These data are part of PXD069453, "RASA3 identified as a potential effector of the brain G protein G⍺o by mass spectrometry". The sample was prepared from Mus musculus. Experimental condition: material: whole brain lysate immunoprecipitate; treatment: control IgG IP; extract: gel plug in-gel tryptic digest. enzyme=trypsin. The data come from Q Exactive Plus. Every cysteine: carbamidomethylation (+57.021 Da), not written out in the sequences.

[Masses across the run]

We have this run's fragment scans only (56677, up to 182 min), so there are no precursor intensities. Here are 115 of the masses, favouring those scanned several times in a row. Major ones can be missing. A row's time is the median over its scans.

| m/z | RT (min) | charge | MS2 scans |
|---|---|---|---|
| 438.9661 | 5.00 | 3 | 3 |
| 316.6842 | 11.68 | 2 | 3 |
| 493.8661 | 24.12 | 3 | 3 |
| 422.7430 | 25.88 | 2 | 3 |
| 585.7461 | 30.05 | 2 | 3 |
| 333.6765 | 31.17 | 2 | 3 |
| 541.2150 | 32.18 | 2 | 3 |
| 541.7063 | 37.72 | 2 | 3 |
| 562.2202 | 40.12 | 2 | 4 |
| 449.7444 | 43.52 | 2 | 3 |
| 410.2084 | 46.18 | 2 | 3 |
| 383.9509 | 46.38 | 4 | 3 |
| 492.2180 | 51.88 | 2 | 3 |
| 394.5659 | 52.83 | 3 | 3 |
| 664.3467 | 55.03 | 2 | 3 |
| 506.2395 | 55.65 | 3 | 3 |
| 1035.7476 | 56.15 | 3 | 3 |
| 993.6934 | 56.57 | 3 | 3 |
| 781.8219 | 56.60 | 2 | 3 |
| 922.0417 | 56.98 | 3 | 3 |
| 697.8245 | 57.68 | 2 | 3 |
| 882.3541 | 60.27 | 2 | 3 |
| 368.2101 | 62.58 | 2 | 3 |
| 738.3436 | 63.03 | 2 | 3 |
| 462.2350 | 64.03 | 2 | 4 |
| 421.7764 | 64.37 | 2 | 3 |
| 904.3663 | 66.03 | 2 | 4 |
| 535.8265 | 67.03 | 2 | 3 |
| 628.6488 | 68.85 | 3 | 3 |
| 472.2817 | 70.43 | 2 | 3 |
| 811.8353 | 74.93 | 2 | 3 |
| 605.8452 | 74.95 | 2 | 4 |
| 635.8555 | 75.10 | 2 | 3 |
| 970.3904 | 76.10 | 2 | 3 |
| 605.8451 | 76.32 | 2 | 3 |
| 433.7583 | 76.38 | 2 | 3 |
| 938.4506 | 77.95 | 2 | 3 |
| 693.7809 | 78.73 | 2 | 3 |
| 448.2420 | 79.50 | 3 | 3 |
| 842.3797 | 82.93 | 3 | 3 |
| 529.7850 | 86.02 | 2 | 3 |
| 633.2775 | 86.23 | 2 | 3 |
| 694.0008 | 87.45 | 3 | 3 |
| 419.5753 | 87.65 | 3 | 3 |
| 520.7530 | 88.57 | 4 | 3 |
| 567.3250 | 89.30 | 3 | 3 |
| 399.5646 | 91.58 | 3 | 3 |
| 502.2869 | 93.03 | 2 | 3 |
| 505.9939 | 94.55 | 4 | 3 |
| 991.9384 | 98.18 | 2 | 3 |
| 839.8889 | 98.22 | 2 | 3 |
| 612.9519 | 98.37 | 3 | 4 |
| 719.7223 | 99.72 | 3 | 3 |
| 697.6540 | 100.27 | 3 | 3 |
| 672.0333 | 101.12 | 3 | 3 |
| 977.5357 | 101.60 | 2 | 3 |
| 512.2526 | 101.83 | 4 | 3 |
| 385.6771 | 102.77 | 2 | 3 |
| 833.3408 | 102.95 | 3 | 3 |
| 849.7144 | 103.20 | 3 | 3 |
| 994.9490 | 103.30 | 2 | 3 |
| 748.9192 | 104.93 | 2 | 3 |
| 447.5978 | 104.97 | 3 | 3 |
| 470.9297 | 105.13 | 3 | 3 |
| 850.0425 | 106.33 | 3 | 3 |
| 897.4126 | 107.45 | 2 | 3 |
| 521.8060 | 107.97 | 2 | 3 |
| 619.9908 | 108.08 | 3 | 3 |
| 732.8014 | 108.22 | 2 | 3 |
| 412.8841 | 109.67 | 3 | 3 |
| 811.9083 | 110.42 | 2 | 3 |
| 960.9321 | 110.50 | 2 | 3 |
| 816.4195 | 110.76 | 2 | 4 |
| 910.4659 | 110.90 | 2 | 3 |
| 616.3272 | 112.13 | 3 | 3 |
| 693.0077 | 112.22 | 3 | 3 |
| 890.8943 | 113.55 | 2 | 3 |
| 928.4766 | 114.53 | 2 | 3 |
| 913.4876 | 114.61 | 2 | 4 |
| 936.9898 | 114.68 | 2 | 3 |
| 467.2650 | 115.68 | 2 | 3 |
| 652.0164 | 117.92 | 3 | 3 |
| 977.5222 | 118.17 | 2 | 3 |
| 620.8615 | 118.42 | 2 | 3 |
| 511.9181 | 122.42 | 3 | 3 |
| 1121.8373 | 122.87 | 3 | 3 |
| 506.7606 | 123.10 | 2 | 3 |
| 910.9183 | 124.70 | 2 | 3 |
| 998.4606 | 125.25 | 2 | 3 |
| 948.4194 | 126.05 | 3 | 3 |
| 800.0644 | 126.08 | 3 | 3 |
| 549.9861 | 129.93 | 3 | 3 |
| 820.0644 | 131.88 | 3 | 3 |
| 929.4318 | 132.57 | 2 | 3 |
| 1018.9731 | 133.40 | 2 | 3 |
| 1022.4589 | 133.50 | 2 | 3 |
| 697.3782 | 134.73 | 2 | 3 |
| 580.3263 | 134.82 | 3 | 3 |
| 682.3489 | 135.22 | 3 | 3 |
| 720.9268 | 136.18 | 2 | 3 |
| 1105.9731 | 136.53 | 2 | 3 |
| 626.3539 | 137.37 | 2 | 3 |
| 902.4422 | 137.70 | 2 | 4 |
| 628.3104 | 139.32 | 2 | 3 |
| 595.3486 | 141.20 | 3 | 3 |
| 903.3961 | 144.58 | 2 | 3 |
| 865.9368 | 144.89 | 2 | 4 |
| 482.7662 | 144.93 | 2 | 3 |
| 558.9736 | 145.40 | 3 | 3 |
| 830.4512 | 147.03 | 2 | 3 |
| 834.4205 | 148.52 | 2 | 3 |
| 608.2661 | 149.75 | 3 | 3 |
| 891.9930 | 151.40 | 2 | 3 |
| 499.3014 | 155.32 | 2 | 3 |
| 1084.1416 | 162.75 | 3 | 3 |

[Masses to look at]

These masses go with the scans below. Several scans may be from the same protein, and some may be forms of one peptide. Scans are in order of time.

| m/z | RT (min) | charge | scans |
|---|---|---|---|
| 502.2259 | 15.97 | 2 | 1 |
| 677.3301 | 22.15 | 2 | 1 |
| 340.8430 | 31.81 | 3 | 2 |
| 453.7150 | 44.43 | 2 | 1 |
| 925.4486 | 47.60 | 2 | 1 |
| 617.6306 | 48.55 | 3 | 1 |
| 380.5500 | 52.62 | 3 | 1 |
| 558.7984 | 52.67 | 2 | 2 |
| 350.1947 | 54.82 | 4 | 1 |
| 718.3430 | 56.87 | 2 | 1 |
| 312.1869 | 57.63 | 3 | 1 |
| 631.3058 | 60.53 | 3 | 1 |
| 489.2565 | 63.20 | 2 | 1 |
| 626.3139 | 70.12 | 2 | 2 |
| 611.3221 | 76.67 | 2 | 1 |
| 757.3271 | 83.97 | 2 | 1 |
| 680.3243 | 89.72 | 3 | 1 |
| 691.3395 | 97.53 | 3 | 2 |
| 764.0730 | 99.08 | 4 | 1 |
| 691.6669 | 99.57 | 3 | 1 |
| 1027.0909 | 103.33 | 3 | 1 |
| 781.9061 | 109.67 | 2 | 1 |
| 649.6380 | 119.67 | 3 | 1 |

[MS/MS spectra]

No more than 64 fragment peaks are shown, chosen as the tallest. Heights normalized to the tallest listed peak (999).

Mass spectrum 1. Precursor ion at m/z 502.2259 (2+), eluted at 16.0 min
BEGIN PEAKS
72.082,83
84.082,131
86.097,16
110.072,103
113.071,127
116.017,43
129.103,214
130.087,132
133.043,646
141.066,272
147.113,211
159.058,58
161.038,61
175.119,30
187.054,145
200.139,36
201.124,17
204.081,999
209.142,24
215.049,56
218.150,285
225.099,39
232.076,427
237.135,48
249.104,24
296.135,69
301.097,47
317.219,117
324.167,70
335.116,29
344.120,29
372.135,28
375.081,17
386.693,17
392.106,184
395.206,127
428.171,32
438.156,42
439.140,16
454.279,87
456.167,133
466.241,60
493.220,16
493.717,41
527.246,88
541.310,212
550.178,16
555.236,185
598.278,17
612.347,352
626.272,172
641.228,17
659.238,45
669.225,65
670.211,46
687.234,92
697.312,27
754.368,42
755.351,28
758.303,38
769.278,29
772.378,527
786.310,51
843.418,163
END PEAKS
Ranking:
1) CACASHVAK	99%
Source protein: Drebrin (Dbn1, Q9QXS6)
Fragment assignments:
BEGIN PEAKS
72.082,83 "V immonium"
84.082,131 "K-NH3 immonium"
86.097,16 "none"
110.072,103 "H immonium"
113.071,127 "none"
116.017,43 "none"
129.103,214 "y1-H2O"
130.087,132 "y1-NH3"
133.043,646 "a1"
141.066,272 "none"
147.113,211 "y1"
159.058,58 "none"
161.038,61 "none"
175.119,30 "none"
187.054,145 "none"
200.139,36 "y2-H2O"
201.124,17 "y2-NH3"
204.081,999 "a2"
209.142,24 "internal HV-CO"
215.049,56 "none"
218.150,285 "y2"
225.099,39 "internal SH"
232.076,427 "b2"
237.135,48 "internal HV"
249.104,24 "none"
296.135,69 "internal ASH"
301.097,47 "none"
317.219,117 "y3"
324.167,70 "internal SHV"
335.116,29 "b6-H2O 2+"
344.120,29 "b6 2+"
372.135,28 "none"
375.081,17 "none"
386.693,17 "y7 2+"
392.106,184 "b3"
395.206,127 "internal ASHV"
428.171,32 "none"
438.156,42 "none"
439.140,16 "none"
454.279,87 "y4"
456.167,133 "internal CASH"
466.241,60 "none"
493.220,16 "prec-H2O 2+"
493.717,41 "prec-NH3 2+"
527.246,88 "none"
541.310,212 "y5"
550.178,16 "b5"
555.236,185 "none"
598.278,17 "none"
612.347,352 "y6"
626.272,172 "none"
641.228,17 "none"
659.238,45 "a6"
669.225,65 "b6-H2O"
670.211,46 "none"
687.234,92 "b6"
697.312,27 "none"
754.368,42 "y7-H2O"
755.351,28 "y7-NH3"
758.303,38 "none"
769.278,29 "none"
772.378,527 "y7"
786.310,51 "b7"
843.418,163 "y8"
END PEAKS

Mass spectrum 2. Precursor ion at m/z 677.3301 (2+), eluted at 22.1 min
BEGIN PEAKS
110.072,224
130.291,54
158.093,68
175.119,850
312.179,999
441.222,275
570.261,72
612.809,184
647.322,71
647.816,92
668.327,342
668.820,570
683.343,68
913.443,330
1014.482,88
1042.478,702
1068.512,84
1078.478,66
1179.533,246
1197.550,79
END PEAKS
Ranking:
1) EREQQIEEHR	99%
Source protein: Drebrin (Dbn1, Q9QXS6)
Fragment assignments:
BEGIN PEAKS
110.072,224 "H immonium"
130.291,54 "none"
158.093,68 "y1-NH3"
175.119,850 "y1"
312.179,999 "y2"
441.222,275 "y3"
570.261,72 "y4"
612.809,184 "y9 2+"
647.322,71 "none"
647.816,92 "none"
668.327,342 "prec-H2O 2+"
668.820,570 "prec-NH3 2+"
683.343,68 "y5"
913.443,330 "b7"
1014.482,88 "a8"
1042.478,702 "b8"
1068.512,84 "y8"
1078.478,66 "none"
1179.533,246 "b9"
1197.550,79 "none"
END PEAKS

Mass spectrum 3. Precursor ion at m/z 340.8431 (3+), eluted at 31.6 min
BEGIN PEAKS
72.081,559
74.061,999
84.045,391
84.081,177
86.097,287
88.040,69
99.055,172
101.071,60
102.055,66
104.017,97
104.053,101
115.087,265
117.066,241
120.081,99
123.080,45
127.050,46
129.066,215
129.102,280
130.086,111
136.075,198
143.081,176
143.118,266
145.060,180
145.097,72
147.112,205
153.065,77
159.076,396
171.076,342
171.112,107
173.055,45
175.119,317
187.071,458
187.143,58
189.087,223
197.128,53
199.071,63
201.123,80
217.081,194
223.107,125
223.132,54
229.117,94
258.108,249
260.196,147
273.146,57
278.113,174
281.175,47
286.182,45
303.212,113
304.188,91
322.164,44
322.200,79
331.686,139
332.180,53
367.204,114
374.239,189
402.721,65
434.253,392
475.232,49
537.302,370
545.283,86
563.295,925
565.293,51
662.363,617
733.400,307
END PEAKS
Ranking:
1) TDAAVEMKR	99%
Source protein: Drebrin (Dbn1, Q9QXS6)
Fragment assignments:
BEGIN PEAKS
72.081,559 "V immonium"
74.061,999 "a1"
84.045,391 "E-H2O immonium"
84.081,177 "K-NH3 immonium"
86.097,287 "none"
88.040,69 "D immonium"
99.055,172 "none"
101.071,60 "none"
102.055,66 "E immonium"
104.017,97 "none"
104.053,101 "M immonium"
115.087,265 "internal AA-CO"
117.066,241 "none"
120.081,99 "none"
123.080,45 "none"
127.050,46 "none"
129.066,215 "none"
129.102,280 "none"
130.086,111 "none"
136.075,198 "none"
143.081,176 "internal AA"
143.118,266 "internal AV-CO"
145.060,180 "none"
145.097,72 "none"
147.112,205 "none"
153.065,77 "none"
159.076,396 "internal DA-CO"
171.076,342 "none"
171.112,107 "internal AV"
173.055,45 "none"
175.119,317 "y1"
187.071,458 "internal DA"
187.143,58 "none"
189.087,223 "a2"
197.128,53 "none"
199.071,63 "b2-H2O"
201.123,80 "internal VE-CO"
217.081,194 "b2"
223.107,125 "none"
223.132,54 "none"
229.117,94 "internal VE"
258.108,249 "internal DAA"
260.196,147 "none"
273.146,57 "y4-H2O 2+"
278.113,174 "none"
281.175,47 "none"
286.182,45 "none"
303.212,113 "y2"
304.188,91 "none"
322.164,44 "none"
322.200,79 "none"
331.686,139 "y5 2+"
332.180,53 "none"
367.204,114 "y6 2+"
374.239,189 "none"
402.721,65 "y7 2+"
434.253,392 "y3"
475.232,49 "none"
537.302,370 "none"
545.283,86 "y4-H2O"
563.295,925 "y4"
565.293,51 "none"
662.363,617 "y5"
733.400,307 "y6"
END PEAKS

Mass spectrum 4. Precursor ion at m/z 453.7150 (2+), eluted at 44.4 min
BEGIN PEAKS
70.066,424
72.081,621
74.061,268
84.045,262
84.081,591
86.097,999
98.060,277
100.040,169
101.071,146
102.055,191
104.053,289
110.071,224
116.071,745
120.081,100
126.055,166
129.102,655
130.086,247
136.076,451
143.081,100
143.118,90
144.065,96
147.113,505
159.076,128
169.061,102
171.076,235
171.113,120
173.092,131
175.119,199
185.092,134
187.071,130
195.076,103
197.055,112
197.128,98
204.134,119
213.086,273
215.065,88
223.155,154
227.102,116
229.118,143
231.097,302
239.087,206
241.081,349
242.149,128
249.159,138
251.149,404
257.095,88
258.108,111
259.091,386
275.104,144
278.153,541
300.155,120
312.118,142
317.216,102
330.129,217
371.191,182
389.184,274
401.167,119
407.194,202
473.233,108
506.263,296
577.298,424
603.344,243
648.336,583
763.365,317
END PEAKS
Ranking:
1) [+42.0106]-TDAAVEMK	85%
Source protein: Drebrin (Dbn1, Q9QXS6)
Fragment assignments:
BEGIN PEAKS
70.066,424 "none"
72.081,621 "V immonium"
74.061,268 "T immonium"
84.045,262 "E-H2O immonium"
84.081,591 "K-NH3 immonium"
86.097,999 "none"
98.060,277 "none"
100.040,169 "none"
101.071,146 "none"
102.055,191 "E immonium"
104.053,289 "M immonium"
110.071,224 "none"
116.071,745 "a1"
120.081,100 "none"
126.055,166 "none"
129.102,655 "y1-H2O"
130.086,247 "y1-NH3"
136.076,451 "none"
143.081,100 "internal AA"
143.118,90 "internal AV-CO"
144.065,96 "b1"
147.113,505 "y1"
159.076,128 "internal DA-CO"
169.061,102 "none"
171.076,235 "none"
171.113,120 "internal AV"
173.092,131 "none"
175.119,199 "none"
185.092,134 "none"
187.071,130 "internal DA"
195.076,103 "none"
197.055,112 "none"
197.128,98 "none"
204.134,119 "none"
213.086,273 "none"
215.065,88 "none"
223.155,154 "none"
227.102,116 "none"
229.118,143 "internal VE"
231.097,302 "a2"
239.087,206 "none"
241.081,349 "b2-H2O"
242.149,128 "internal AAV"
249.159,138 "none"
251.149,404 "none"
257.095,88 "none"
258.108,111 "internal DAA"
259.091,386 "b2"
275.104,144 "none"
278.153,541 "y2"
300.155,120 "internal AVE"
312.118,142 "b3-H2O"
317.216,102 "none"
330.129,217 "b3"
371.191,182 "internal AAVE"
389.184,274 "y3-H2O"
401.167,119 "b4"
407.194,202 "y3"
473.233,108 "none"
506.263,296 "y4"
577.298,424 "y5"
603.344,243 "none"
648.336,583 "y6"
763.365,317 "y7"
END PEAKS

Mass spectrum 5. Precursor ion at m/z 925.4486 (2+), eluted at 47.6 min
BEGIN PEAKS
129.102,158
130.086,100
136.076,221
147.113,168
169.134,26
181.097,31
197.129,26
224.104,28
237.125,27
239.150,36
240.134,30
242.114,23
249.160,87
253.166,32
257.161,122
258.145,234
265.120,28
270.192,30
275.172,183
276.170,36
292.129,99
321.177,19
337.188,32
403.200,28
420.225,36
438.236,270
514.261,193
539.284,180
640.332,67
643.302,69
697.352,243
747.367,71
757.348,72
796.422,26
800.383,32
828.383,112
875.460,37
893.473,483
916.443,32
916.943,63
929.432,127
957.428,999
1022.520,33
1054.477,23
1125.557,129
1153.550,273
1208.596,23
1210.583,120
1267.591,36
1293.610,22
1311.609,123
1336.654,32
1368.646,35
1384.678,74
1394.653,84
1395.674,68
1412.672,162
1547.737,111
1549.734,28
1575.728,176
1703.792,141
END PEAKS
Ranking:
1) LREDENAEPVGTTYQK	99%
Source protein: Drebrin (Dbn1, Q9QXS6)
Fragment assignments:
BEGIN PEAKS
129.102,158 "y1-H2O"
130.086,100 "y1-NH3"
136.076,221 "Y immonium"
147.113,168 "y1"
169.134,26 "internal PV-CO"
181.097,31 "none"
197.129,26 "internal PV"
224.104,28 "none"
237.125,27 "internal TY-CO"
239.150,36 "none"
240.134,30 "none"
242.114,23 "none"
249.160,87 "none"
253.166,32 "b2-NH3"
257.161,122 "y2-H2O"
258.145,234 "y2-NH3"
265.120,28 "internal TY"
270.192,30 "b2"
275.172,183 "y2"
276.170,36 "none"
292.129,99 "internal YQ"
321.177,19 "none"
337.188,32 "none"
403.200,28 "none"
420.225,36 "y3-H2O"
438.236,270 "y3"
514.261,193 "b4"
539.284,180 "y4"
640.332,67 "y5"
643.302,69 "b5"
697.352,243 "y6"
747.367,71 "none"
757.348,72 "b6"
796.422,26 "y7"
800.383,32 "none"
828.383,112 "b7"
875.460,37 "y8-H2O"
893.473,483 "y8"
916.443,32 "prec-H2O 2+"
916.943,63 "prec-NH3 2+"
929.432,127 "a8"
957.428,999 "b8"
1022.520,33 "y9"
1054.477,23 "b9"
1125.557,129 "a10"
1153.550,273 "b10"
1208.596,23 "none"
1210.583,120 "b11"
1267.591,36 "none"
1293.610,22 "b12-H2O"
1311.609,123 "b12"
1336.654,32 "y12"
1368.646,35 "none"
1384.678,74 "a13"
1394.653,84 "b13-H2O"
1395.674,68 "none"
1412.672,162 "b13"
1547.737,111 "a14"
1549.734,28 "none"
1575.728,176 "b14"
1703.792,141 "b15"
END PEAKS

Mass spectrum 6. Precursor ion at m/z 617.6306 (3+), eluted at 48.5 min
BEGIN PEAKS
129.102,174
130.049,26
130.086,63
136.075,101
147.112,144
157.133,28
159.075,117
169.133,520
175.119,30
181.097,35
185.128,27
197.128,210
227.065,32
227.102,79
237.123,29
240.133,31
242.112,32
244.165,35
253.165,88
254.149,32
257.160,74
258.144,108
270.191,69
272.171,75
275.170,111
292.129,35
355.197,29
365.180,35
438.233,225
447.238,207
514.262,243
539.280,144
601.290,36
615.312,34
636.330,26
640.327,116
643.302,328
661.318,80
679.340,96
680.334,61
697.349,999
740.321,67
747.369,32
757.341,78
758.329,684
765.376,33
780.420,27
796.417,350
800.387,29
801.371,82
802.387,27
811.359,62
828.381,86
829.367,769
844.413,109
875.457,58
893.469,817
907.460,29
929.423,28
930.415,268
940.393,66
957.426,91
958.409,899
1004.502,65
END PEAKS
Relative to scan 5, the neutral mass is about 0.99 Da heavier. Shared peaks include scan 5's y1, y2, y3, y4, y5, y6, y7 and y8. Shifted by that mass: scan 5's b6 to 758.33, b7 to 829.37, b8 to 958.41.
Ranking:
1) LREDEN[+0.9840]AEPVGTTYQK	98%
Source protein: Drebrin (Dbn1, Q9QXS6)
Fragment assignments:
BEGIN PEAKS
129.102,174 "y1-H2O"
130.049,26 "none"
130.086,63 "y1-NH3"
136.075,101 "Y immonium"
147.112,144 "y1"
157.133,28 "none"
159.075,117 "internal GT"
169.133,520 "internal PV-CO"
175.119,30 "none"
181.097,35 "none"
185.128,27 "none"
197.128,210 "internal PV"
227.065,32 "none"
227.102,79 "internal EP"
237.123,29 "none"
240.133,31 "none"
242.112,32 "none"
244.165,35 "none"
253.165,88 "b2-NH3"
254.149,32 "internal PVG"
257.160,74 "y2-H2O"
258.144,108 "y2-NH3"
270.191,69 "b2"
272.171,75 "none"
275.170,111 "y2"
292.129,35 "internal YQ"
355.197,29 "internal PVGT"
365.180,35 "none"
438.233,225 "y3"
447.238,207 "y8 2+"
514.262,243 "b4"
539.280,144 "y4"
601.290,36 "none"
615.312,34 "a5"
636.330,26 "none"
640.327,116 "y5"
643.302,328 "b5"
661.318,80 "none"
679.340,96 "y6-H2O"
680.334,61 "none"
697.349,999 "y6"
740.321,67 "b6-H2O"
747.369,32 "none"
757.341,78 "none"
758.329,684 "b6"
765.376,33 "none"
780.420,27 "none"
796.417,350 "y7"
800.387,29 "none"
801.371,82 "a7"
802.387,27 "none"
811.359,62 "b7-H2O"
828.381,86 "none"
829.367,769 "b7"
844.413,109 "none"
875.457,58 "y8-H2O"
893.469,817 "y8"
907.460,29 "none"
929.423,28 "none"
930.415,268 "a8"
940.393,66 "b8-H2O"
957.426,91 "none"
958.409,899 "b8"
1004.502,65 "y9-H2O"
END PEAKS

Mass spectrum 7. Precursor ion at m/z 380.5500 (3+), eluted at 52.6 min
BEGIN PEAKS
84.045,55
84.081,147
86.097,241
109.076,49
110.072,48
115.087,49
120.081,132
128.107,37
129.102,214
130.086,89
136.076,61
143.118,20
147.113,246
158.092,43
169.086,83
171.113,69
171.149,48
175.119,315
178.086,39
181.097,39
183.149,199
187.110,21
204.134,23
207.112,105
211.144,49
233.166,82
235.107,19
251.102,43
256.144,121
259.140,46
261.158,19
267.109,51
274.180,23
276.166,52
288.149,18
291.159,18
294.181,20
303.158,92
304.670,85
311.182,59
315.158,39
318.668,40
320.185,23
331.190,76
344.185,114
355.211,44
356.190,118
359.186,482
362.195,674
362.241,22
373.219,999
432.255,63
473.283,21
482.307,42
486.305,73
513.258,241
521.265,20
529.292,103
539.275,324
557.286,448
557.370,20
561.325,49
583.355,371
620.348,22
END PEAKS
Ranking:
1) RMAPTPIPTR	99%
Source protein: Drebrin (Dbn1, Q9QXS6)
Fragment assignments:
BEGIN PEAKS
84.045,55 "none"
84.081,147 "none"
86.097,241 "L/I immonium"
109.076,49 "none"
110.072,48 "none"
115.087,49 "none"
120.081,132 "none"
128.107,37 "none"
129.102,214 "none"
130.086,89 "none"
136.076,61 "none"
143.118,20 "none"
147.113,246 "none"
158.092,43 "y1-NH3"
169.086,83 "none"
171.113,69 "none"
171.149,48 "none"
175.119,315 "y1"
178.086,39 "none"
181.097,39 "none"
183.149,199 "internal PI-CO"
187.110,21 "none"
204.134,23 "none"
207.112,105 "none"
211.144,49 "internal PI"
233.166,82 "none"
235.107,19 "none"
251.102,43 "none"
256.144,121 "none"
259.140,46 "y2-NH3"
261.158,19 "y7 3+"
267.109,51 "none"
274.180,23 "none"
276.166,52 "y2"
288.149,18 "b2"
291.159,18 "none"
294.181,20 "none"
303.158,92 "none"
304.670,85 "none"
311.182,59 "none"
315.158,39 "none"
318.668,40 "b6-H2O 2+"
320.185,23 "none"
331.190,76 "a3"
344.185,114 "none"
355.211,44 "y3-H2O"
356.190,118 "y3-NH3"
359.186,482 "b3"
362.195,674 "none"
362.241,22 "none"
373.219,999 "y3"
432.255,63 "none"
473.283,21 "none"
482.307,42 "none"
486.305,73 "y4"
513.258,241 "none"
521.265,20 "none"
529.292,103 "a5"
539.275,324 "b5-H2O"
557.286,448 "b5"
557.370,20 "none"
561.325,49 "none"
583.355,371 "y5"
620.348,22 "none"
END PEAKS

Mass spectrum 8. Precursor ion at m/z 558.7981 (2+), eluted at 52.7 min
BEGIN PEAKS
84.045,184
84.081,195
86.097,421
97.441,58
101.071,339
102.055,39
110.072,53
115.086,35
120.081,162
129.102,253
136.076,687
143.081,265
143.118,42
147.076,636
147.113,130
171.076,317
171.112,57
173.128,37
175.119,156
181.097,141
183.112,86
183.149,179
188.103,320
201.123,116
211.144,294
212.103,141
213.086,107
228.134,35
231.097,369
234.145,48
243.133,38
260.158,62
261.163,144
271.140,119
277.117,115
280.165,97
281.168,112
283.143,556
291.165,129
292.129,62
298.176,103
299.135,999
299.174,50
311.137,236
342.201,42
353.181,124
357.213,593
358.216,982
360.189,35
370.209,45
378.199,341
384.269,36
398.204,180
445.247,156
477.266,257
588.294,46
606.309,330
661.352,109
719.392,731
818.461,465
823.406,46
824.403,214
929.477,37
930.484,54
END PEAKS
Ranking:
1) [+26.0157]-SGQVLEVSGSK	85%
Source protein: V-type proton ATPase subunit B, brain isoform (Atp6v1b2, P62814)
Fragment assignments:
BEGIN PEAKS
84.045,184 "E-H2O immonium"
84.081,195 "K-NH3 immonium"
86.097,421 "L/I immonium"
97.441,58 "none"
101.071,339 "Q immonium"
102.055,39 "E immonium"
110.072,53 "none"
115.086,35 "none"
120.081,162 "none"
129.102,253 "y1-H2O"
136.076,687 "none"
143.081,265 "a2"
143.118,42 "none"
147.076,636 "none"
147.113,130 "y1"
171.076,317 "b2"
171.112,57 "none"
173.128,37 "none"
175.119,156 "none"
181.097,141 "none"
183.112,86 "none"
183.149,179 "none"
188.103,320 "none"
201.123,116 "none"
211.144,294 "none"
212.103,141 "none"
213.086,107 "none"
228.134,35 "none"
231.097,369 "none"
234.145,48 "y2"
243.133,38 "none"
260.158,62 "none"
261.163,144 "none"
271.140,119 "a3"
277.117,115 "none"
280.165,97 "none"
281.168,112 "none"
283.143,556 "none"
291.165,129 "y3"
292.129,62 "none"
298.176,103 "none"
299.135,999 "b3"
299.174,50 "none"
311.137,236 "none"
342.201,42 "internal VLE"
353.181,124 "none"
357.213,593 "none"
358.216,982 "none"
360.189,35 "y4-H2O"
370.209,45 "a4"
378.199,341 "y4"
384.269,36 "none"
398.204,180 "b4"
445.247,156 "none"
477.266,257 "y5"
588.294,46 "y6-H2O"
606.309,330 "y6"
661.352,109 "none"
719.392,731 "y7"
818.461,465 "y8"
823.406,46 "none"
824.403,214 "none"
929.477,37 "none"
930.484,54 "none"
END PEAKS

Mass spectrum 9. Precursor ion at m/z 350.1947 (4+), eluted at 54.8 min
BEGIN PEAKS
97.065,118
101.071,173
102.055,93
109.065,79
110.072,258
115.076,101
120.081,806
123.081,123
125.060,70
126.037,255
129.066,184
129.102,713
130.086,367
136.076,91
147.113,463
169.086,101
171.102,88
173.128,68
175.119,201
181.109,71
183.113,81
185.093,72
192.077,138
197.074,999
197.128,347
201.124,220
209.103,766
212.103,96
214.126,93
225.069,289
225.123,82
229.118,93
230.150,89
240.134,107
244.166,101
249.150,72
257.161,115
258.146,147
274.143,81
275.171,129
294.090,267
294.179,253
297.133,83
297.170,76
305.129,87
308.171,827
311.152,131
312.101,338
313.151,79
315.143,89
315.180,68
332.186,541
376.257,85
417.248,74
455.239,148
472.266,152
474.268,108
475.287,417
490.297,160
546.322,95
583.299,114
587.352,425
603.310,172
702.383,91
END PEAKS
Ranking:
1) AHVFQIDPNTKK	99%
Source protein: Homer protein homolog 1 (Homer1, Q9Z2Y3)
Fragment assignments:
BEGIN PEAKS
97.065,118 "none"
101.071,173 "Q immonium"
102.055,93 "none"
109.065,79 "none"
110.072,258 "H immonium"
115.076,101 "none"
120.081,806 "F immonium"
123.081,123 "none"
125.060,70 "none"
126.037,255 "none"
129.066,184 "none"
129.102,713 "y1-H2O"
130.086,367 "y1-NH3"
136.076,91 "none"
147.113,463 "y1"
169.086,101 "none"
171.102,88 "none"
173.128,68 "none"
175.119,201 "none"
181.109,71 "a2"
183.113,81 "none"
185.093,72 "none"
192.077,138 "none"
197.074,999 "none"
197.128,347 "none"
201.124,220 "none"
209.103,766 "b2"
212.103,96 "none"
214.126,93 "none"
225.069,289 "none"
225.123,82 "none"
229.118,93 "none"
230.150,89 "none"
240.134,107 "none"
244.166,101 "none"
249.150,72 "none"
257.161,115 "none"
258.146,147 "none"
274.143,81 "none"
275.171,129 "none"
294.090,267 "none"
294.179,253 "y5 2+"
297.133,83 "none"
297.170,76 "none"
305.129,87 "none"
308.171,827 "b3"
311.152,131 "none"
312.101,338 "none"
313.151,79 "internal PNT"
315.143,89 "none"
315.180,68 "y8 3+"
332.186,541 "none"
376.257,85 "y3"
417.248,74 "none"
455.239,148 "b4"
472.266,152 "y8 2+"
474.268,108 "none"
475.287,417 "none"
490.297,160 "y4"
546.322,95 "none"
583.299,114 "b5"
587.352,425 "y5"
603.310,172 "none"
702.383,91 "y6"
END PEAKS

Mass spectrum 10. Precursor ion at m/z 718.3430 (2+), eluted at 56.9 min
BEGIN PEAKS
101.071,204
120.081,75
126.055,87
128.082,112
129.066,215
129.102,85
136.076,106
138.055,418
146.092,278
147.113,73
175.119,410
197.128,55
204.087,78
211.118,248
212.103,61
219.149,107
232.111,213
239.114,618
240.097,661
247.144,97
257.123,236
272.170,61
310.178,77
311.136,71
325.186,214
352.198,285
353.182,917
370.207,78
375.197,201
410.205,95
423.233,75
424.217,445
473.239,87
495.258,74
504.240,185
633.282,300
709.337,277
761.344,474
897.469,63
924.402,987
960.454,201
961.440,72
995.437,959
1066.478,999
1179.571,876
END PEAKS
Ranking:
1) QQLAAYQEEAER	99%
Source protein: Homer protein homolog 1 (Homer1, Q9Z2Y3)
Fragment assignments:
BEGIN PEAKS
101.071,204 "a1"
120.081,75 "none"
126.055,87 "none"
128.082,112 "none"
129.066,215 "none"
129.102,85 "none"
136.076,106 "Y immonium"
138.055,418 "none"
146.092,278 "none"
147.113,73 "none"
175.119,410 "y1"
197.128,55 "none"
204.087,78 "none"
211.118,248 "none"
212.103,61 "none"
219.149,107 "none"
232.111,213 "none"
239.114,618 "b2-H2O"
240.097,661 "b2-NH3"
247.144,97 "none"
257.123,236 "b2"
272.170,61 "none"
310.178,77 "none"
311.136,71 "none"
325.186,214 "none"
352.198,285 "b3-H2O"
353.182,917 "b3-NH3"
370.207,78 "b3"
375.197,201 "y3"
410.205,95 "none"
423.233,75 "b4-H2O"
424.217,445 "b4-NH3"
473.239,87 "none"
495.258,74 "b5-NH3"
504.240,185 "y4"
633.282,300 "y5"
709.337,277 "prec-H2O 2+"
761.344,474 "y6"
897.469,63 "none"
924.402,987 "y7"
960.454,201 "none"
961.440,72 "none"
995.437,959 "y8"
1066.478,999 "y9"
1179.571,876 "none"
END PEAKS

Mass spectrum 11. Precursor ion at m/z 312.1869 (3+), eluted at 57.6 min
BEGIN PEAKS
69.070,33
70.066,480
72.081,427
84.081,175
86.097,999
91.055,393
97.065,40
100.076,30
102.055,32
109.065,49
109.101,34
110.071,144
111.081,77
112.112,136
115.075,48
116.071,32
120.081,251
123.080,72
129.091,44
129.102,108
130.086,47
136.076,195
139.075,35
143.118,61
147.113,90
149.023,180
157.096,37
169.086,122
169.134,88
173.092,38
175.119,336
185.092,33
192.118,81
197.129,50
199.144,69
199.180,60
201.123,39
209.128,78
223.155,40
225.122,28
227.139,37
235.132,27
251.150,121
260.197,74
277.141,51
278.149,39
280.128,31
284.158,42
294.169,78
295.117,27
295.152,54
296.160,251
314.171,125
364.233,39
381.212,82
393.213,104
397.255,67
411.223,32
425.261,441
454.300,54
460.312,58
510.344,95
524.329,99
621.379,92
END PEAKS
Ranking:
1) [+26.0157]-LSSPVLHR	90%
Source protein: Drebrin (Dbn1, Q9QXS6)
Fragment assignments:
BEGIN PEAKS
69.070,33 "none"
70.066,480 "P immonium"
72.081,427 "V immonium"
84.081,175 "none"
86.097,999 "L/I immonium"
91.055,393 "none"
97.065,40 "none"
100.076,30 "none"
102.055,32 "none"
109.065,49 "none"
109.101,34 "none"
110.071,144 "H immonium"
111.081,77 "none"
112.112,136 "a1"
115.075,48 "none"
116.071,32 "none"
120.081,251 "none"
123.080,72 "none"
129.091,44 "none"
129.102,108 "none"
130.086,47 "none"
136.076,195 "none"
139.075,35 "none"
143.118,61 "none"
147.113,90 "none"
149.023,180 "none"
157.096,37 "internal SP-CO"
169.086,122 "none"
169.134,88 "internal PV-CO"
173.092,38 "none"
175.119,336 "y1"
185.092,33 "internal SP"
192.118,81 "none"
197.129,50 "internal PV"
199.144,69 "a2"
199.180,60 "none"
201.123,39 "none"
209.128,78 "b2-H2O"
223.155,40 "internal LH-CO"
225.122,28 "none"
227.139,37 "b2"
235.132,27 "none"
251.150,121 "internal LH"
260.197,74 "none"
277.141,51 "none"
278.149,39 "none"
280.128,31 "none"
284.158,42 "internal SPV"
294.169,78 "y2-H2O"
295.117,27 "none"
295.152,54 "y2-NH3"
296.160,251 "b3-H2O"
314.171,125 "b3"
364.233,39 "none"
381.212,82 "none"
393.213,104 "b4-H2O"
397.255,67 "none"
411.223,32 "b4"
425.261,441 "y3"
454.300,54 "none"
460.312,58 "none"
510.344,95 "none"
524.329,99 "y4"
621.379,92 "y5"
END PEAKS

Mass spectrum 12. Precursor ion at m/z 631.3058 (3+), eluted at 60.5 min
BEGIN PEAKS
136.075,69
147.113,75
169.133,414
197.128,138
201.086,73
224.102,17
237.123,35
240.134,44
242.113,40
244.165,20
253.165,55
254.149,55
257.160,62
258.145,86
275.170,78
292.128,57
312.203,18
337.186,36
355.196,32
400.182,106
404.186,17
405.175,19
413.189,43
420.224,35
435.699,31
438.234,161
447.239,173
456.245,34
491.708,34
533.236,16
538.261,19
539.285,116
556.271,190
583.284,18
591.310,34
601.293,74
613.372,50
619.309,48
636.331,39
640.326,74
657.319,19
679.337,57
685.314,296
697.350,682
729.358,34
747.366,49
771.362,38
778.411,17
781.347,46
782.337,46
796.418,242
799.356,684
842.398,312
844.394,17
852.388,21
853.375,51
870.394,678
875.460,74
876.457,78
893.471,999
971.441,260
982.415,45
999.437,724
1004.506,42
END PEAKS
Compared with scan 5, the neutral mass is about 42.01 Da heavier. The peaks in common include scan 5's y1, y2, y3, y4, y5, y6, y7 and y8. Shifted by that mass: that scan's b2 to 312.20, b4 to 556.27, b5 to 685.31, b6 to 799.36, b7 to 870.39.
Ranking:
1) [+42.0106]-LREDENAEPVGTTYQK	90%
Source protein: Drebrin (Dbn1, Q9QXS6)
Fragment assignments:
BEGIN PEAKS
136.075,69 "Y immonium"
147.113,75 "y1"
169.133,414 "internal PV-CO"
197.128,138 "internal PV"
201.086,73 "internal AE"
224.102,17 "none"
237.123,35 "none"
240.134,44 "none"
242.113,40 "none"
244.165,20 "none"
253.165,55 "none"
254.149,55 "internal PVG"
257.160,62 "y2-H2O"
258.145,86 "y2-NH3"
275.170,78 "y2"
292.128,57 "internal YQ"
312.203,18 "b2"
337.186,36 "none"
355.196,32 "internal PVGT"
400.182,106 "b6 2+"
404.186,17 "none"
405.175,19 "none"
413.189,43 "none"
420.224,35 "y3-H2O"
435.699,31 "b7 2+"
438.234,161 "y3"
447.239,173 "y8 2+"
456.245,34 "internal PVGTT"
491.708,34 "b8-NH3 2+"
533.236,16 "none"
538.261,19 "b4-H2O"
539.285,116 "y4"
556.271,190 "b4"
583.284,18 "none"
591.310,34 "none"
601.293,74 "none"
613.372,50 "none"
619.309,48 "internal PVGTTY"
636.331,39 "none"
640.326,74 "y5"
657.319,19 "a5"
679.337,57 "y6-H2O"
685.314,296 "b5"
697.350,682 "y6"
729.358,34 "none"
747.366,49 "none"
771.362,38 "a6"
778.411,17 "y7-H2O"
781.347,46 "b6-H2O"
782.337,46 "b6-NH3"
796.418,242 "y7"
799.356,684 "b6"
842.398,312 "a7"
844.394,17 "none"
852.388,21 "b7-H2O"
853.375,51 "none"
870.394,678 "b7"
875.460,74 "y8-H2O"
876.457,78 "y8-H2O 13C"
893.471,999 "y8"
971.441,260 "a8"
982.415,45 "b8-NH3"
999.437,724 "b8"
1004.506,42 "y9-H2O"
END PEAKS

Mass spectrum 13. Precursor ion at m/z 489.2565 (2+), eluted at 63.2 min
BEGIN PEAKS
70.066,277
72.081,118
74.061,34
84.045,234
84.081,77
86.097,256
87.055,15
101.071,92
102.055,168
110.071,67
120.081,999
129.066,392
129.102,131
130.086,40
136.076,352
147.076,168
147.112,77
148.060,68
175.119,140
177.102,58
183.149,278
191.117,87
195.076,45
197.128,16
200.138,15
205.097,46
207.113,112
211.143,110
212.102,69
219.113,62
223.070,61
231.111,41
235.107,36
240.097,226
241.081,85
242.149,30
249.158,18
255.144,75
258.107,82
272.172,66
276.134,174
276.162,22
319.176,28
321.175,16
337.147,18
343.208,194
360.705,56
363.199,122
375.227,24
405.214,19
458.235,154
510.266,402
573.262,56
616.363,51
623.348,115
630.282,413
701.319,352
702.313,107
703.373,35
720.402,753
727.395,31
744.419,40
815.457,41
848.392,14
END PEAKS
Ranking:
1) EQPIFSTR	99%
Source protein: Homer protein homolog 1 (Homer1, Q9Z2Y3) (or a close relative)
Fragment assignments:
BEGIN PEAKS
70.066,277 "P immonium"
72.081,118 "none"
74.061,34 "T immonium"
84.045,234 "E-H2O immonium"
84.081,77 "none"
86.097,256 "L/I immonium"
87.055,15 "none"
101.071,92 "Q immonium"
102.055,168 "a1"
110.071,67 "none"
120.081,999 "F immonium"
129.066,392 "none"
129.102,131 "none"
130.086,40 "none"
136.076,352 "none"
147.076,168 "none"
147.112,77 "none"
148.060,68 "none"
175.119,140 "y1"
177.102,58 "none"
183.149,278 "internal PI-CO"
191.117,87 "none"
195.076,45 "none"
197.128,16 "none"
200.138,15 "none"
205.097,46 "none"
207.113,112 "internal FS-CO"
211.143,110 "internal PI"
212.102,69 "none"
219.113,62 "none"
223.070,61 "none"
231.111,41 "none"
235.107,36 "internal FS"
240.097,226 "b2-H2O"
241.081,85 "b2-NH3"
242.149,30 "none"
249.158,18 "none"
255.144,75 "none"
258.107,82 "b2"
272.172,66 "none"
276.134,174 "none"
276.162,22 "none"
319.176,28 "none"
321.175,16 "none"
337.147,18 "b3-H2O"
343.208,194 "none"
360.705,56 "y6 2+"
363.199,122 "y3"
375.227,24 "none"
405.214,19 "none"
458.235,154 "none"
510.266,402 "y4"
573.262,56 "none"
616.363,51 "none"
623.348,115 "y5"
630.282,413 "none"
701.319,352 "none"
702.313,107 "none"
703.373,35 "y6-NH3"
720.402,753 "y6"
727.395,31 "none"
744.419,40 "none"
815.457,41 "none"
848.392,14 "none"
END PEAKS

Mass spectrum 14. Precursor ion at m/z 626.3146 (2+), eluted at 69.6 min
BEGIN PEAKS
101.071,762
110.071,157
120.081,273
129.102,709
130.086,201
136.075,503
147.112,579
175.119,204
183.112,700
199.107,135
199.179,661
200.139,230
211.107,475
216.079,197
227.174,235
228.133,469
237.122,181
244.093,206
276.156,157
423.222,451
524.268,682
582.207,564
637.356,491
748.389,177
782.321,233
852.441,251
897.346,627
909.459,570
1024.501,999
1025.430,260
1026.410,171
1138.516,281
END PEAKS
Ranking:
1) LNDGSQITFEK	99%
Source protein: Apoptosis-inducing factor 1, mitochondrial (Aifm1, Q9Z0X1)
Fragment assignments:
BEGIN PEAKS
101.071,762 "Q immonium"
110.071,157 "none"
120.081,273 "F immonium"
129.102,709 "y1-H2O"
130.086,201 "y1-NH3"
136.075,503 "none"
147.112,579 "y1"
175.119,204 "none"
183.112,700 "none"
199.107,135 "none"
199.179,661 "none"
200.139,230 "a2"
211.107,475 "b2-NH3"
216.079,197 "none"
227.174,235 "none"
228.133,469 "b2"
237.122,181 "none"
244.093,206 "none"
276.156,157 "y2"
423.222,451 "y3"
524.268,682 "y4"
582.207,564 "none"
637.356,491 "y5"
748.389,177 "y6-NH3"
782.321,233 "none"
852.441,251 "y7"
897.346,627 "none"
909.459,570 "y8"
1024.501,999 "y9"
1025.430,260 "none"
1026.410,171 "none"
1138.516,281 "y10"
END PEAKS

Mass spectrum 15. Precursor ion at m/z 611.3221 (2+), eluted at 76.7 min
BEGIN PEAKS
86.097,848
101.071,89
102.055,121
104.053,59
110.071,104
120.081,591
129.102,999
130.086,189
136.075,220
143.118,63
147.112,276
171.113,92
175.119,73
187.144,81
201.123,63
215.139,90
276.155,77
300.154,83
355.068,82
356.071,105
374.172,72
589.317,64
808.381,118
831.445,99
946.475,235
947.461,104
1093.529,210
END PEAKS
Ranking: unknown

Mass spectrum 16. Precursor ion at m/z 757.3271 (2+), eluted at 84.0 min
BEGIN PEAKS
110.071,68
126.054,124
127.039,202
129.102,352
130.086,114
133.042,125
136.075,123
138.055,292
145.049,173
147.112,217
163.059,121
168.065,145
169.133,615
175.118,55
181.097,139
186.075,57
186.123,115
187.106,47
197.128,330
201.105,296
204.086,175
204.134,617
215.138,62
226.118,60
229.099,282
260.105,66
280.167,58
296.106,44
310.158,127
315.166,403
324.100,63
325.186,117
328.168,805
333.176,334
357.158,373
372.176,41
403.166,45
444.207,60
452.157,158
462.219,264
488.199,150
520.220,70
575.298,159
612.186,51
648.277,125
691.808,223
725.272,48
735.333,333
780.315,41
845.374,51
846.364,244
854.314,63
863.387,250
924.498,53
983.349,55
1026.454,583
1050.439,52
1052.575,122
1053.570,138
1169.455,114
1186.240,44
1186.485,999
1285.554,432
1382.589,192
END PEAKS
Ranking:
1) MPVCYQCLEEGK	99%
Source protein: E3 ubiquitin-protein ligase TRIM9 (Trim9, Q8C7M3)
Fragment assignments:
BEGIN PEAKS
110.071,68 "none"
126.054,124 "none"
127.039,202 "none"
129.102,352 "y1-H2O"
130.086,114 "y1-NH3"
133.042,125 "C(cam) immonium"
136.075,123 "Y immonium"
138.055,292 "none"
145.049,173 "none"
147.112,217 "y1"
163.059,121 "none"
168.065,145 "none"
169.133,615 "internal PV-CO"
175.118,55 "none"
181.097,139 "none"
186.075,57 "none"
186.123,115 "y2-H2O"
187.106,47 "y2-NH3"
197.128,330 "internal PV"
201.105,296 "a2"
204.086,175 "none"
204.134,617 "y2"
215.138,62 "none"
226.118,60 "none"
229.099,282 "b2"
260.105,66 "internal VC"
280.167,58 "none"
296.106,44 "internal CY-CO"
310.158,127 "b3-H2O"
315.166,403 "y3-H2O"
324.100,63 "internal CY"
325.186,117 "none"
328.168,805 "b3"
333.176,334 "y3"
357.158,373 "internal PVC"
372.176,41 "internal LEE"
403.166,45 "internal CLE"
444.207,60 "y4-H2O"
452.157,158 "internal CYQ"
462.219,264 "y4"
488.199,150 "b4"
520.220,70 "internal PVCY"
575.298,159 "y5"
612.186,51 "internal CYQC"
648.277,125 "internal PVCYQ"
691.808,223 "y11 2+"
725.272,48 "none"
735.333,333 "y6"
780.315,41 "none"
845.374,51 "y7-H2O"
846.364,244 "y7-NH3"
854.314,63 "none"
863.387,250 "y7"
924.498,53 "none"
983.349,55 "none"
1026.454,583 "y8"
1050.439,52 "none"
1052.575,122 "none"
1053.570,138 "none"
1169.455,114 "y9-NH3"
1186.240,44 "none"
1186.485,999 "y9"
1285.554,432 "y10"
1382.589,192 "none"
END PEAKS

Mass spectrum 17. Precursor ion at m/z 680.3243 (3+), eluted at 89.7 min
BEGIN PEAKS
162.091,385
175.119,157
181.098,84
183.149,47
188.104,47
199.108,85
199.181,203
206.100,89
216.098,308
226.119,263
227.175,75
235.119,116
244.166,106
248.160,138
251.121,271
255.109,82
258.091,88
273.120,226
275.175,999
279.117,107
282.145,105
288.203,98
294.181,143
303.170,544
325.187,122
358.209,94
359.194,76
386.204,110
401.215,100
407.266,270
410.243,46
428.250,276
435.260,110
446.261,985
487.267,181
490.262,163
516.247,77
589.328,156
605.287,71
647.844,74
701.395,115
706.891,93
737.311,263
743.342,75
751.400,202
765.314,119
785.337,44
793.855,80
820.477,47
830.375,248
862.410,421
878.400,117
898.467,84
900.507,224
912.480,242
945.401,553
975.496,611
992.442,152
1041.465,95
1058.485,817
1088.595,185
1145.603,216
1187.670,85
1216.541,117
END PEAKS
Ranking:
1) EPIILPCSHNLCQACAR	90%
Source protein: E3 ubiquitin-protein ligase TRIM9 (Trim9, Q8C7M3)
Fragment assignments:
BEGIN PEAKS
162.091,385 "none"
175.119,157 "y1"
181.098,84 "none"
183.149,47 "none"
188.104,47 "none"
199.108,85 "a2"
199.181,203 "none"
206.100,89 "none"
216.098,308 "none"
226.119,263 "none"
227.175,75 "none"
235.119,116 "none"
244.166,106 "none"
248.160,138 "none"
251.121,271 "none"
255.109,82 "none"
258.091,88 "none"
273.120,226 "none"
275.175,999 "none"
279.117,107 "none"
282.145,105 "none"
288.203,98 "none"
294.181,143 "none"
303.170,544 "none"
325.187,122 "none"
358.209,94 "none"
359.194,76 "none"
386.204,110 "none"
401.215,100 "none"
407.266,270 "none"
410.243,46 "none"
428.250,276 "none"
435.260,110 "b4-H2O"
446.261,985 "none"
487.267,181 "none"
490.262,163 "none"
516.247,77 "none"
589.328,156 "none"
605.287,71 "y5"
647.844,74 "none"
701.395,115 "none"
706.891,93 "none"
737.311,263 "y12 2+"
743.342,75 "none"
751.400,202 "none"
765.314,119 "y6"
785.337,44 "y13-NH3 2+"
793.855,80 "y13 2+"
820.477,47 "none"
830.375,248 "none"
862.410,421 "none"
878.400,117 "y7"
898.467,84 "none"
900.507,224 "none"
912.480,242 "none"
945.401,553 "none"
975.496,611 "none"
992.442,152 "y8"
1041.465,95 "none"
1058.485,817 "none"
1088.595,185 "none"
1145.603,216 "none"
1187.670,85 "none"
1216.541,117 "y10"
END PEAKS

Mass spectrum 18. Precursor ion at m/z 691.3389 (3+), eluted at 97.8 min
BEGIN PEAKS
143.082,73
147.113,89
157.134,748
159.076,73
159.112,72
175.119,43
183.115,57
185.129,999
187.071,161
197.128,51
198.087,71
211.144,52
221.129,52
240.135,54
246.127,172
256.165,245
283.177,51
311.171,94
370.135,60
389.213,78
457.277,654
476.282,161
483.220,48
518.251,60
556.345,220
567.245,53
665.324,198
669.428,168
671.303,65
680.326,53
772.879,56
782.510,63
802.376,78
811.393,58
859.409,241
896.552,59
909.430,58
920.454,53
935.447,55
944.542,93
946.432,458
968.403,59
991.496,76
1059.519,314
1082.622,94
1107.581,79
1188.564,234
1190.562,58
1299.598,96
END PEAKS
Ranking:
1) LAASGEGGLQELSGHFENQK	99%
Source protein: Drebrin (Dbn1, Q9QXS6)
Fragment assignments:
BEGIN PEAKS
143.082,73 "internal AA"
147.113,89 "y1"
157.134,748 "a2"
159.076,73 "internal AS"
159.112,72 "none"
175.119,43 "none"
183.115,57 "none"
185.129,999 "b2"
187.071,161 "internal GE"
197.128,51 "none"
198.087,71 "none"
211.144,52 "none"
221.129,52 "none"
240.135,54 "none"
246.127,172 "none"
256.165,245 "b3"
283.177,51 "none"
311.171,94 "none"
370.135,60 "none"
389.213,78 "y3"
457.277,654 "none"
476.282,161 "none"
483.220,48 "none"
518.251,60 "y4"
556.345,220 "none"
567.245,53 "none"
665.324,198 "y5"
669.428,168 "none"
671.303,65 "none"
680.326,53 "none"
772.879,56 "none"
782.510,63 "none"
802.376,78 "y6"
811.393,58 "none"
859.409,241 "y7"
896.552,59 "none"
909.430,58 "none"
920.454,53 "none"
935.447,55 "y18-H2O 2+"
944.542,93 "none"
946.432,458 "y8"
968.403,59 "none"
991.496,76 "none"
1059.519,314 "y9"
1082.622,94 "none"
1107.581,79 "none"
1188.564,234 "y10"
1190.562,58 "none"
1299.598,96 "y11-NH3"
END PEAKS

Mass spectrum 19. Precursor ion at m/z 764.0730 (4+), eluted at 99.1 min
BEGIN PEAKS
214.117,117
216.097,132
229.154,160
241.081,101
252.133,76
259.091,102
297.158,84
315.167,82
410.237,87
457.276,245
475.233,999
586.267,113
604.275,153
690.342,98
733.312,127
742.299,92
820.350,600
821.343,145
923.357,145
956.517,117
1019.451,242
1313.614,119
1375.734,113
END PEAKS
Ranking:
1) EGTQASEGYFSQSQEEEFAQSEEPCAK	60%
Source protein: Drebrin (Dbn1, Q9QXS6), if the peptide is right
Fragment assignments:
BEGIN PEAKS
214.117,117 "none"
216.097,132 "internal SQ"
229.154,160 "none"
241.081,101 "internal EE-H2O"
252.133,76 "none"
259.091,102 "internal EE"
297.158,84 "none"
315.167,82 "none"
410.237,87 "none"
457.276,245 "none"
475.233,999 "y4"
586.267,113 "y5-H2O"
604.275,153 "y5"
690.342,98 "none"
733.312,127 "y6"
742.299,92 "b8-H2O"
820.350,600 "y7"
821.343,145 "none"
923.357,145 "b9"
956.517,117 "none"
1019.451,242 "y9"
1313.614,119 "none"
1375.734,113 "none"
END PEAKS

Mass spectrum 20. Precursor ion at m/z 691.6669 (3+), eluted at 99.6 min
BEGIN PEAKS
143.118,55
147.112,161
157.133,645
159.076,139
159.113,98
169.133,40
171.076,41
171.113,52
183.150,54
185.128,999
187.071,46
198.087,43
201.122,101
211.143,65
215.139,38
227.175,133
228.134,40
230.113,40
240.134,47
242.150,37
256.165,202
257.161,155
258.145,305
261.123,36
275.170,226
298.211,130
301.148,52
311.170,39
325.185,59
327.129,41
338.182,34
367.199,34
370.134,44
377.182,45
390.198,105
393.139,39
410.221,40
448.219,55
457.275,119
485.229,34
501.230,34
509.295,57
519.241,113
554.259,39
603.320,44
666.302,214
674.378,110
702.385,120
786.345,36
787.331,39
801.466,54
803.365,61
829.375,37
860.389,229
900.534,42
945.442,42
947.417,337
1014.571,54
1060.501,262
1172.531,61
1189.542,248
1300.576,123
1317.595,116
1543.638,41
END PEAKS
Against scan 18, the neutral mass is about 0.98 Da heavier. Recurring here: scan 18's b2, b3 and y1. Shifted by that mass: that scan's y3 to 390.20, y4 to 519.24, y5 to 666.30, y6 to 803.37, y7 to 860.39.
Ranking:
1) LAASGEGGLQELSGHFEN[+0.9840]QK	99%
Source protein: Drebrin (Dbn1, Q9QXS6)
Fragment assignments:
BEGIN PEAKS
143.118,55 "internal GL-CO"
147.112,161 "y1"
157.133,645 "a2"
159.076,139 "internal AS"
159.113,98 "none"
169.133,40 "none"
171.076,41 "none"
171.113,52 "internal GL"
183.150,54 "none"
185.128,999 "b2"
187.071,46 "internal GE"
198.087,43 "none"
201.122,101 "internal LS"
211.143,65 "none"
215.139,38 "none"
227.175,133 "none"
228.134,40 "internal GGL"
230.113,40 "internal AAS"
240.134,47 "none"
242.150,37 "internal LQ"
256.165,202 "b3"
257.161,155 "y2-H2O"
258.145,305 "y2-NH3"
261.123,36 "none"
275.170,226 "y2"
298.211,130 "none"
301.148,52 "none"
311.170,39 "none"
325.185,59 "b4-H2O"
327.129,41 "none"
338.182,34 "none"
367.199,34 "none"
370.134,44 "none"
377.182,45 "none"
390.198,105 "y3"
393.139,39 "none"
410.221,40 "none"
448.219,55 "none"
457.275,119 "none"
485.229,34 "none"
501.230,34 "y4-H2O"
509.295,57 "none"
519.241,113 "y4"
554.259,39 "none"
603.320,44 "none"
666.302,214 "y5"
674.378,110 "none"
702.385,120 "none"
786.345,36 "y6-NH3"
787.331,39 "none"
801.466,54 "none"
803.365,61 "y6"
829.375,37 "none"
860.389,229 "y7"
900.534,42 "none"
945.442,42 "none"
947.417,337 "y8"
1014.571,54 "none"
1060.501,262 "y9"
1172.531,61 "none"
1189.542,248 "y10"
1300.576,123 "y11-NH3"
1317.595,116 "y11"
1543.638,41 "none"
END PEAKS

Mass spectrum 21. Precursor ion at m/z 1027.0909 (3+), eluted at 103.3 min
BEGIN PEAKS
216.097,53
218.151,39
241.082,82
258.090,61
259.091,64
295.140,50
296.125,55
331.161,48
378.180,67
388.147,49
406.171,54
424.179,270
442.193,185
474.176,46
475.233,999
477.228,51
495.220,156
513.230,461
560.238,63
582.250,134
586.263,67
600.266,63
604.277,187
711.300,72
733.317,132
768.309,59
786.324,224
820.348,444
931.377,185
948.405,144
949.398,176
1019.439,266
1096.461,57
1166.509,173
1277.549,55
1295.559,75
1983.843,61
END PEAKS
Ranking:
1) [+26.0157]-EGTQASEGYFSQSQEEEFAQSEEPCAK	90%
Source protein: Drebrin (Dbn1, Q9QXS6)
Fragment assignments:
BEGIN PEAKS
216.097,53 "internal SQ"
218.151,39 "y2"
241.082,82 "internal EE-H2O"
258.090,61 "internal PC"
259.091,64 "internal EE"
295.140,50 "none"
296.125,55 "b3-H2O"
331.161,48 "none"
378.180,67 "y3"
388.147,49 "none"
406.171,54 "none"
424.179,270 "b4-H2O"
442.193,185 "b4"
474.176,46 "none"
475.233,999 "y4"
477.228,51 "none"
495.220,156 "b5-H2O"
513.230,461 "b5"
560.238,63 "none"
582.250,134 "b6-H2O"
586.263,67 "y5-H2O"
600.266,63 "b6"
604.277,187 "y5"
711.300,72 "b7-H2O"
733.317,132 "y6"
768.309,59 "b8-H2O"
786.324,224 "b8"
820.348,444 "y7"
931.377,185 "b9-H2O"
948.405,144 "y8"
949.398,176 "b9"
1019.439,266 "y9"
1096.461,57 "b10"
1166.509,173 "y10"
1277.549,55 "y11-H2O"
1295.559,75 "y11"
1983.843,61 "y17"
END PEAKS

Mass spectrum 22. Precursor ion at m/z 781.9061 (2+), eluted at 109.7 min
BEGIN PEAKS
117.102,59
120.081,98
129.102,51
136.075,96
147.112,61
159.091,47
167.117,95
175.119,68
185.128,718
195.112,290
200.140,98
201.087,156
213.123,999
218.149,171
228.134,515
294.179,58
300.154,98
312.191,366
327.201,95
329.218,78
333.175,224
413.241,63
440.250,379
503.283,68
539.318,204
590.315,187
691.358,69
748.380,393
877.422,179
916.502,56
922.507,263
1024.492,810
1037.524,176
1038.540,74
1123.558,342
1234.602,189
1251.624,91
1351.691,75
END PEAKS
Ranking:
1) [+42.0106]-AVVQVFEGTSGIDAK	90%
Source protein: V-type proton ATPase subunit B, brain isoform (Atp6v1b2, P62814)
Fragment assignments:
BEGIN PEAKS
117.102,59 "none"
120.081,98 "F immonium"
129.102,51 "y1-H2O"
136.075,96 "none"
147.112,61 "y1"
159.091,47 "none"
167.117,95 "none"
175.119,68 "none"
185.128,718 "a2"
195.112,290 "b2-H2O"
200.140,98 "y2-H2O"
201.087,156 "none"
213.123,999 "b2"
218.149,171 "y2"
228.134,515 "internal VQ"
294.179,58 "b3-H2O"
300.154,98 "internal IDA"
312.191,366 "b3"
327.201,95 "internal VVQ"
329.218,78 "none"
333.175,224 "y3"
413.241,63 "none"
440.250,379 "b4"
503.283,68 "y5"
539.318,204 "b5"
590.315,187 "y6"
691.358,69 "y7"
748.380,393 "y8"
877.422,179 "y9"
916.502,56 "none"
922.507,263 "none"
1024.492,810 "y10"
1037.524,176 "none"
1038.540,74 "none"
1123.558,342 "y11"
1234.602,189 "y12-NH3"
1251.624,91 "y12"
1351.691,75 "none"
END PEAKS

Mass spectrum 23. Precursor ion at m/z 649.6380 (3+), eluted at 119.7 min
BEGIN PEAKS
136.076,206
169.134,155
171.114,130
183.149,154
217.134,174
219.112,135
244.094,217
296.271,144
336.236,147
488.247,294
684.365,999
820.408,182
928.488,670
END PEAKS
Ranking:
1) DTDSEEQTLPFPVPSER	60%
Source protein: E3 ubiquitin-protein ligase TRIM9 (Trim9, Q8C7M3), if the peptide is right
Fragment assignments:
BEGIN PEAKS
136.076,206 "none"
169.134,155 "none"
171.114,130 "none"
183.149,154 "none"
217.134,174 "none"
219.112,135 "none"
244.094,217 "none"
296.271,144 "none"
336.236,147 "none"
488.247,294 "y4"
684.365,999 "y6"
820.408,182 "none"
928.488,670 "y8"
END PEAKS

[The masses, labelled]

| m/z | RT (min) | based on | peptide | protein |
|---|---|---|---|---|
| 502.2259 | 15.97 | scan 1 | CACASHVAK | Dbn1 |
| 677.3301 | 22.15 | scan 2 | EREQQIEEHR | Dbn1 |
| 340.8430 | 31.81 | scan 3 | TDAAVEMKR | Dbn1 |
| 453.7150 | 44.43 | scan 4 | [+42.0106]-TDAAVEMK | Dbn1 |
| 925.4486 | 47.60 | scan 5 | LREDENAEPVGTTYQK | Dbn1 |
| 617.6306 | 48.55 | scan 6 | LREDEN[+0.9840]AEPVGTTYQK | Dbn1 |
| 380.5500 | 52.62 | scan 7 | RMAPTPIPTR | Dbn1 |
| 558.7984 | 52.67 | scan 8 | [+26.0157]-SGQVLEVSGSK | Atp6v1b2 |
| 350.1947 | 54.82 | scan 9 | AHVFQIDPNTKK | Homer1 |
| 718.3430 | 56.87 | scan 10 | QQLAAYQEEAER | Homer1 |
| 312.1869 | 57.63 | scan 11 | [+26.0157]-LSSPVLHR | Dbn1 |
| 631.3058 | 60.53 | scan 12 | [+42.0106]-LREDENAEPVGTTYQK | Dbn1 |
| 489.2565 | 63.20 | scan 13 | EQPIFSTR | Homer1 (or a close relative) |
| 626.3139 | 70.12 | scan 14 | LNDGSQITFEK | Aifm1 |
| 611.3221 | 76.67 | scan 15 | unknown | - |
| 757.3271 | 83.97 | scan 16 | MPVCYQCLEEGK | Trim9 |
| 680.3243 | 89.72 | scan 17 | EPIILPCSHNLCQACAR | Trim9 |
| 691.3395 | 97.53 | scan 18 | LAASGEGGLQELSGHFENQK | Dbn1 |
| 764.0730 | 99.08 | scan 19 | EGTQASEGYFSQSQEEEFAQSEEPCAK (uncertain) | Dbn1, if the peptide is right |
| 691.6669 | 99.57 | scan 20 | LAASGEGGLQELSGHFEN[+0.9840]QK | Dbn1 |
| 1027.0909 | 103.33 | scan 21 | [+26.0157]-EGTQASEGYFSQSQEEEFAQSEEPCAK | Dbn1 |
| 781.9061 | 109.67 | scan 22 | [+42.0106]-AVVQVFEGTSGIDAK | Atp6v1b2 |
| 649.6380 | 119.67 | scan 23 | DTDSEEQTLPFPVPSER (uncertain) | Trim9, if the peptide is right |

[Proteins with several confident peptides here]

- Scans 1, 2, 3, 4, 5, 6, 7, 11, 12, 18, 20 and 21: 9 peptides of Drebrin (Dbn1, Q9QXS6). These scans cover residues 43-62, 96-104, 140-147, 150-174, 227-236, 375-384 and 646-672 of its 706 residues. Scan 19 may belong here too.
- Scans 8 and 22: 2 peptides of V-type proton ATPase subunit B, brain isoform (Atp6v1b2, P62814). These scans cover residues 83-108 of its 511 residues.
- Scans 9, 10 and 13: 3 peptides of Homer protein homolog 1 (Homer1, Q9Z2Y3). These scans cover residues 3-22 and 225-236 of its 366 residues. 1 of the peptides could also come from a close relative.
- Scans 16 and 17: 2 peptides of E3 ubiquitin-protein ligase TRIM9 (Trim9, Q8C7M3). These scans cover residues 19-35 and 246-257 of its 817 residues. Scan 23 may belong here too.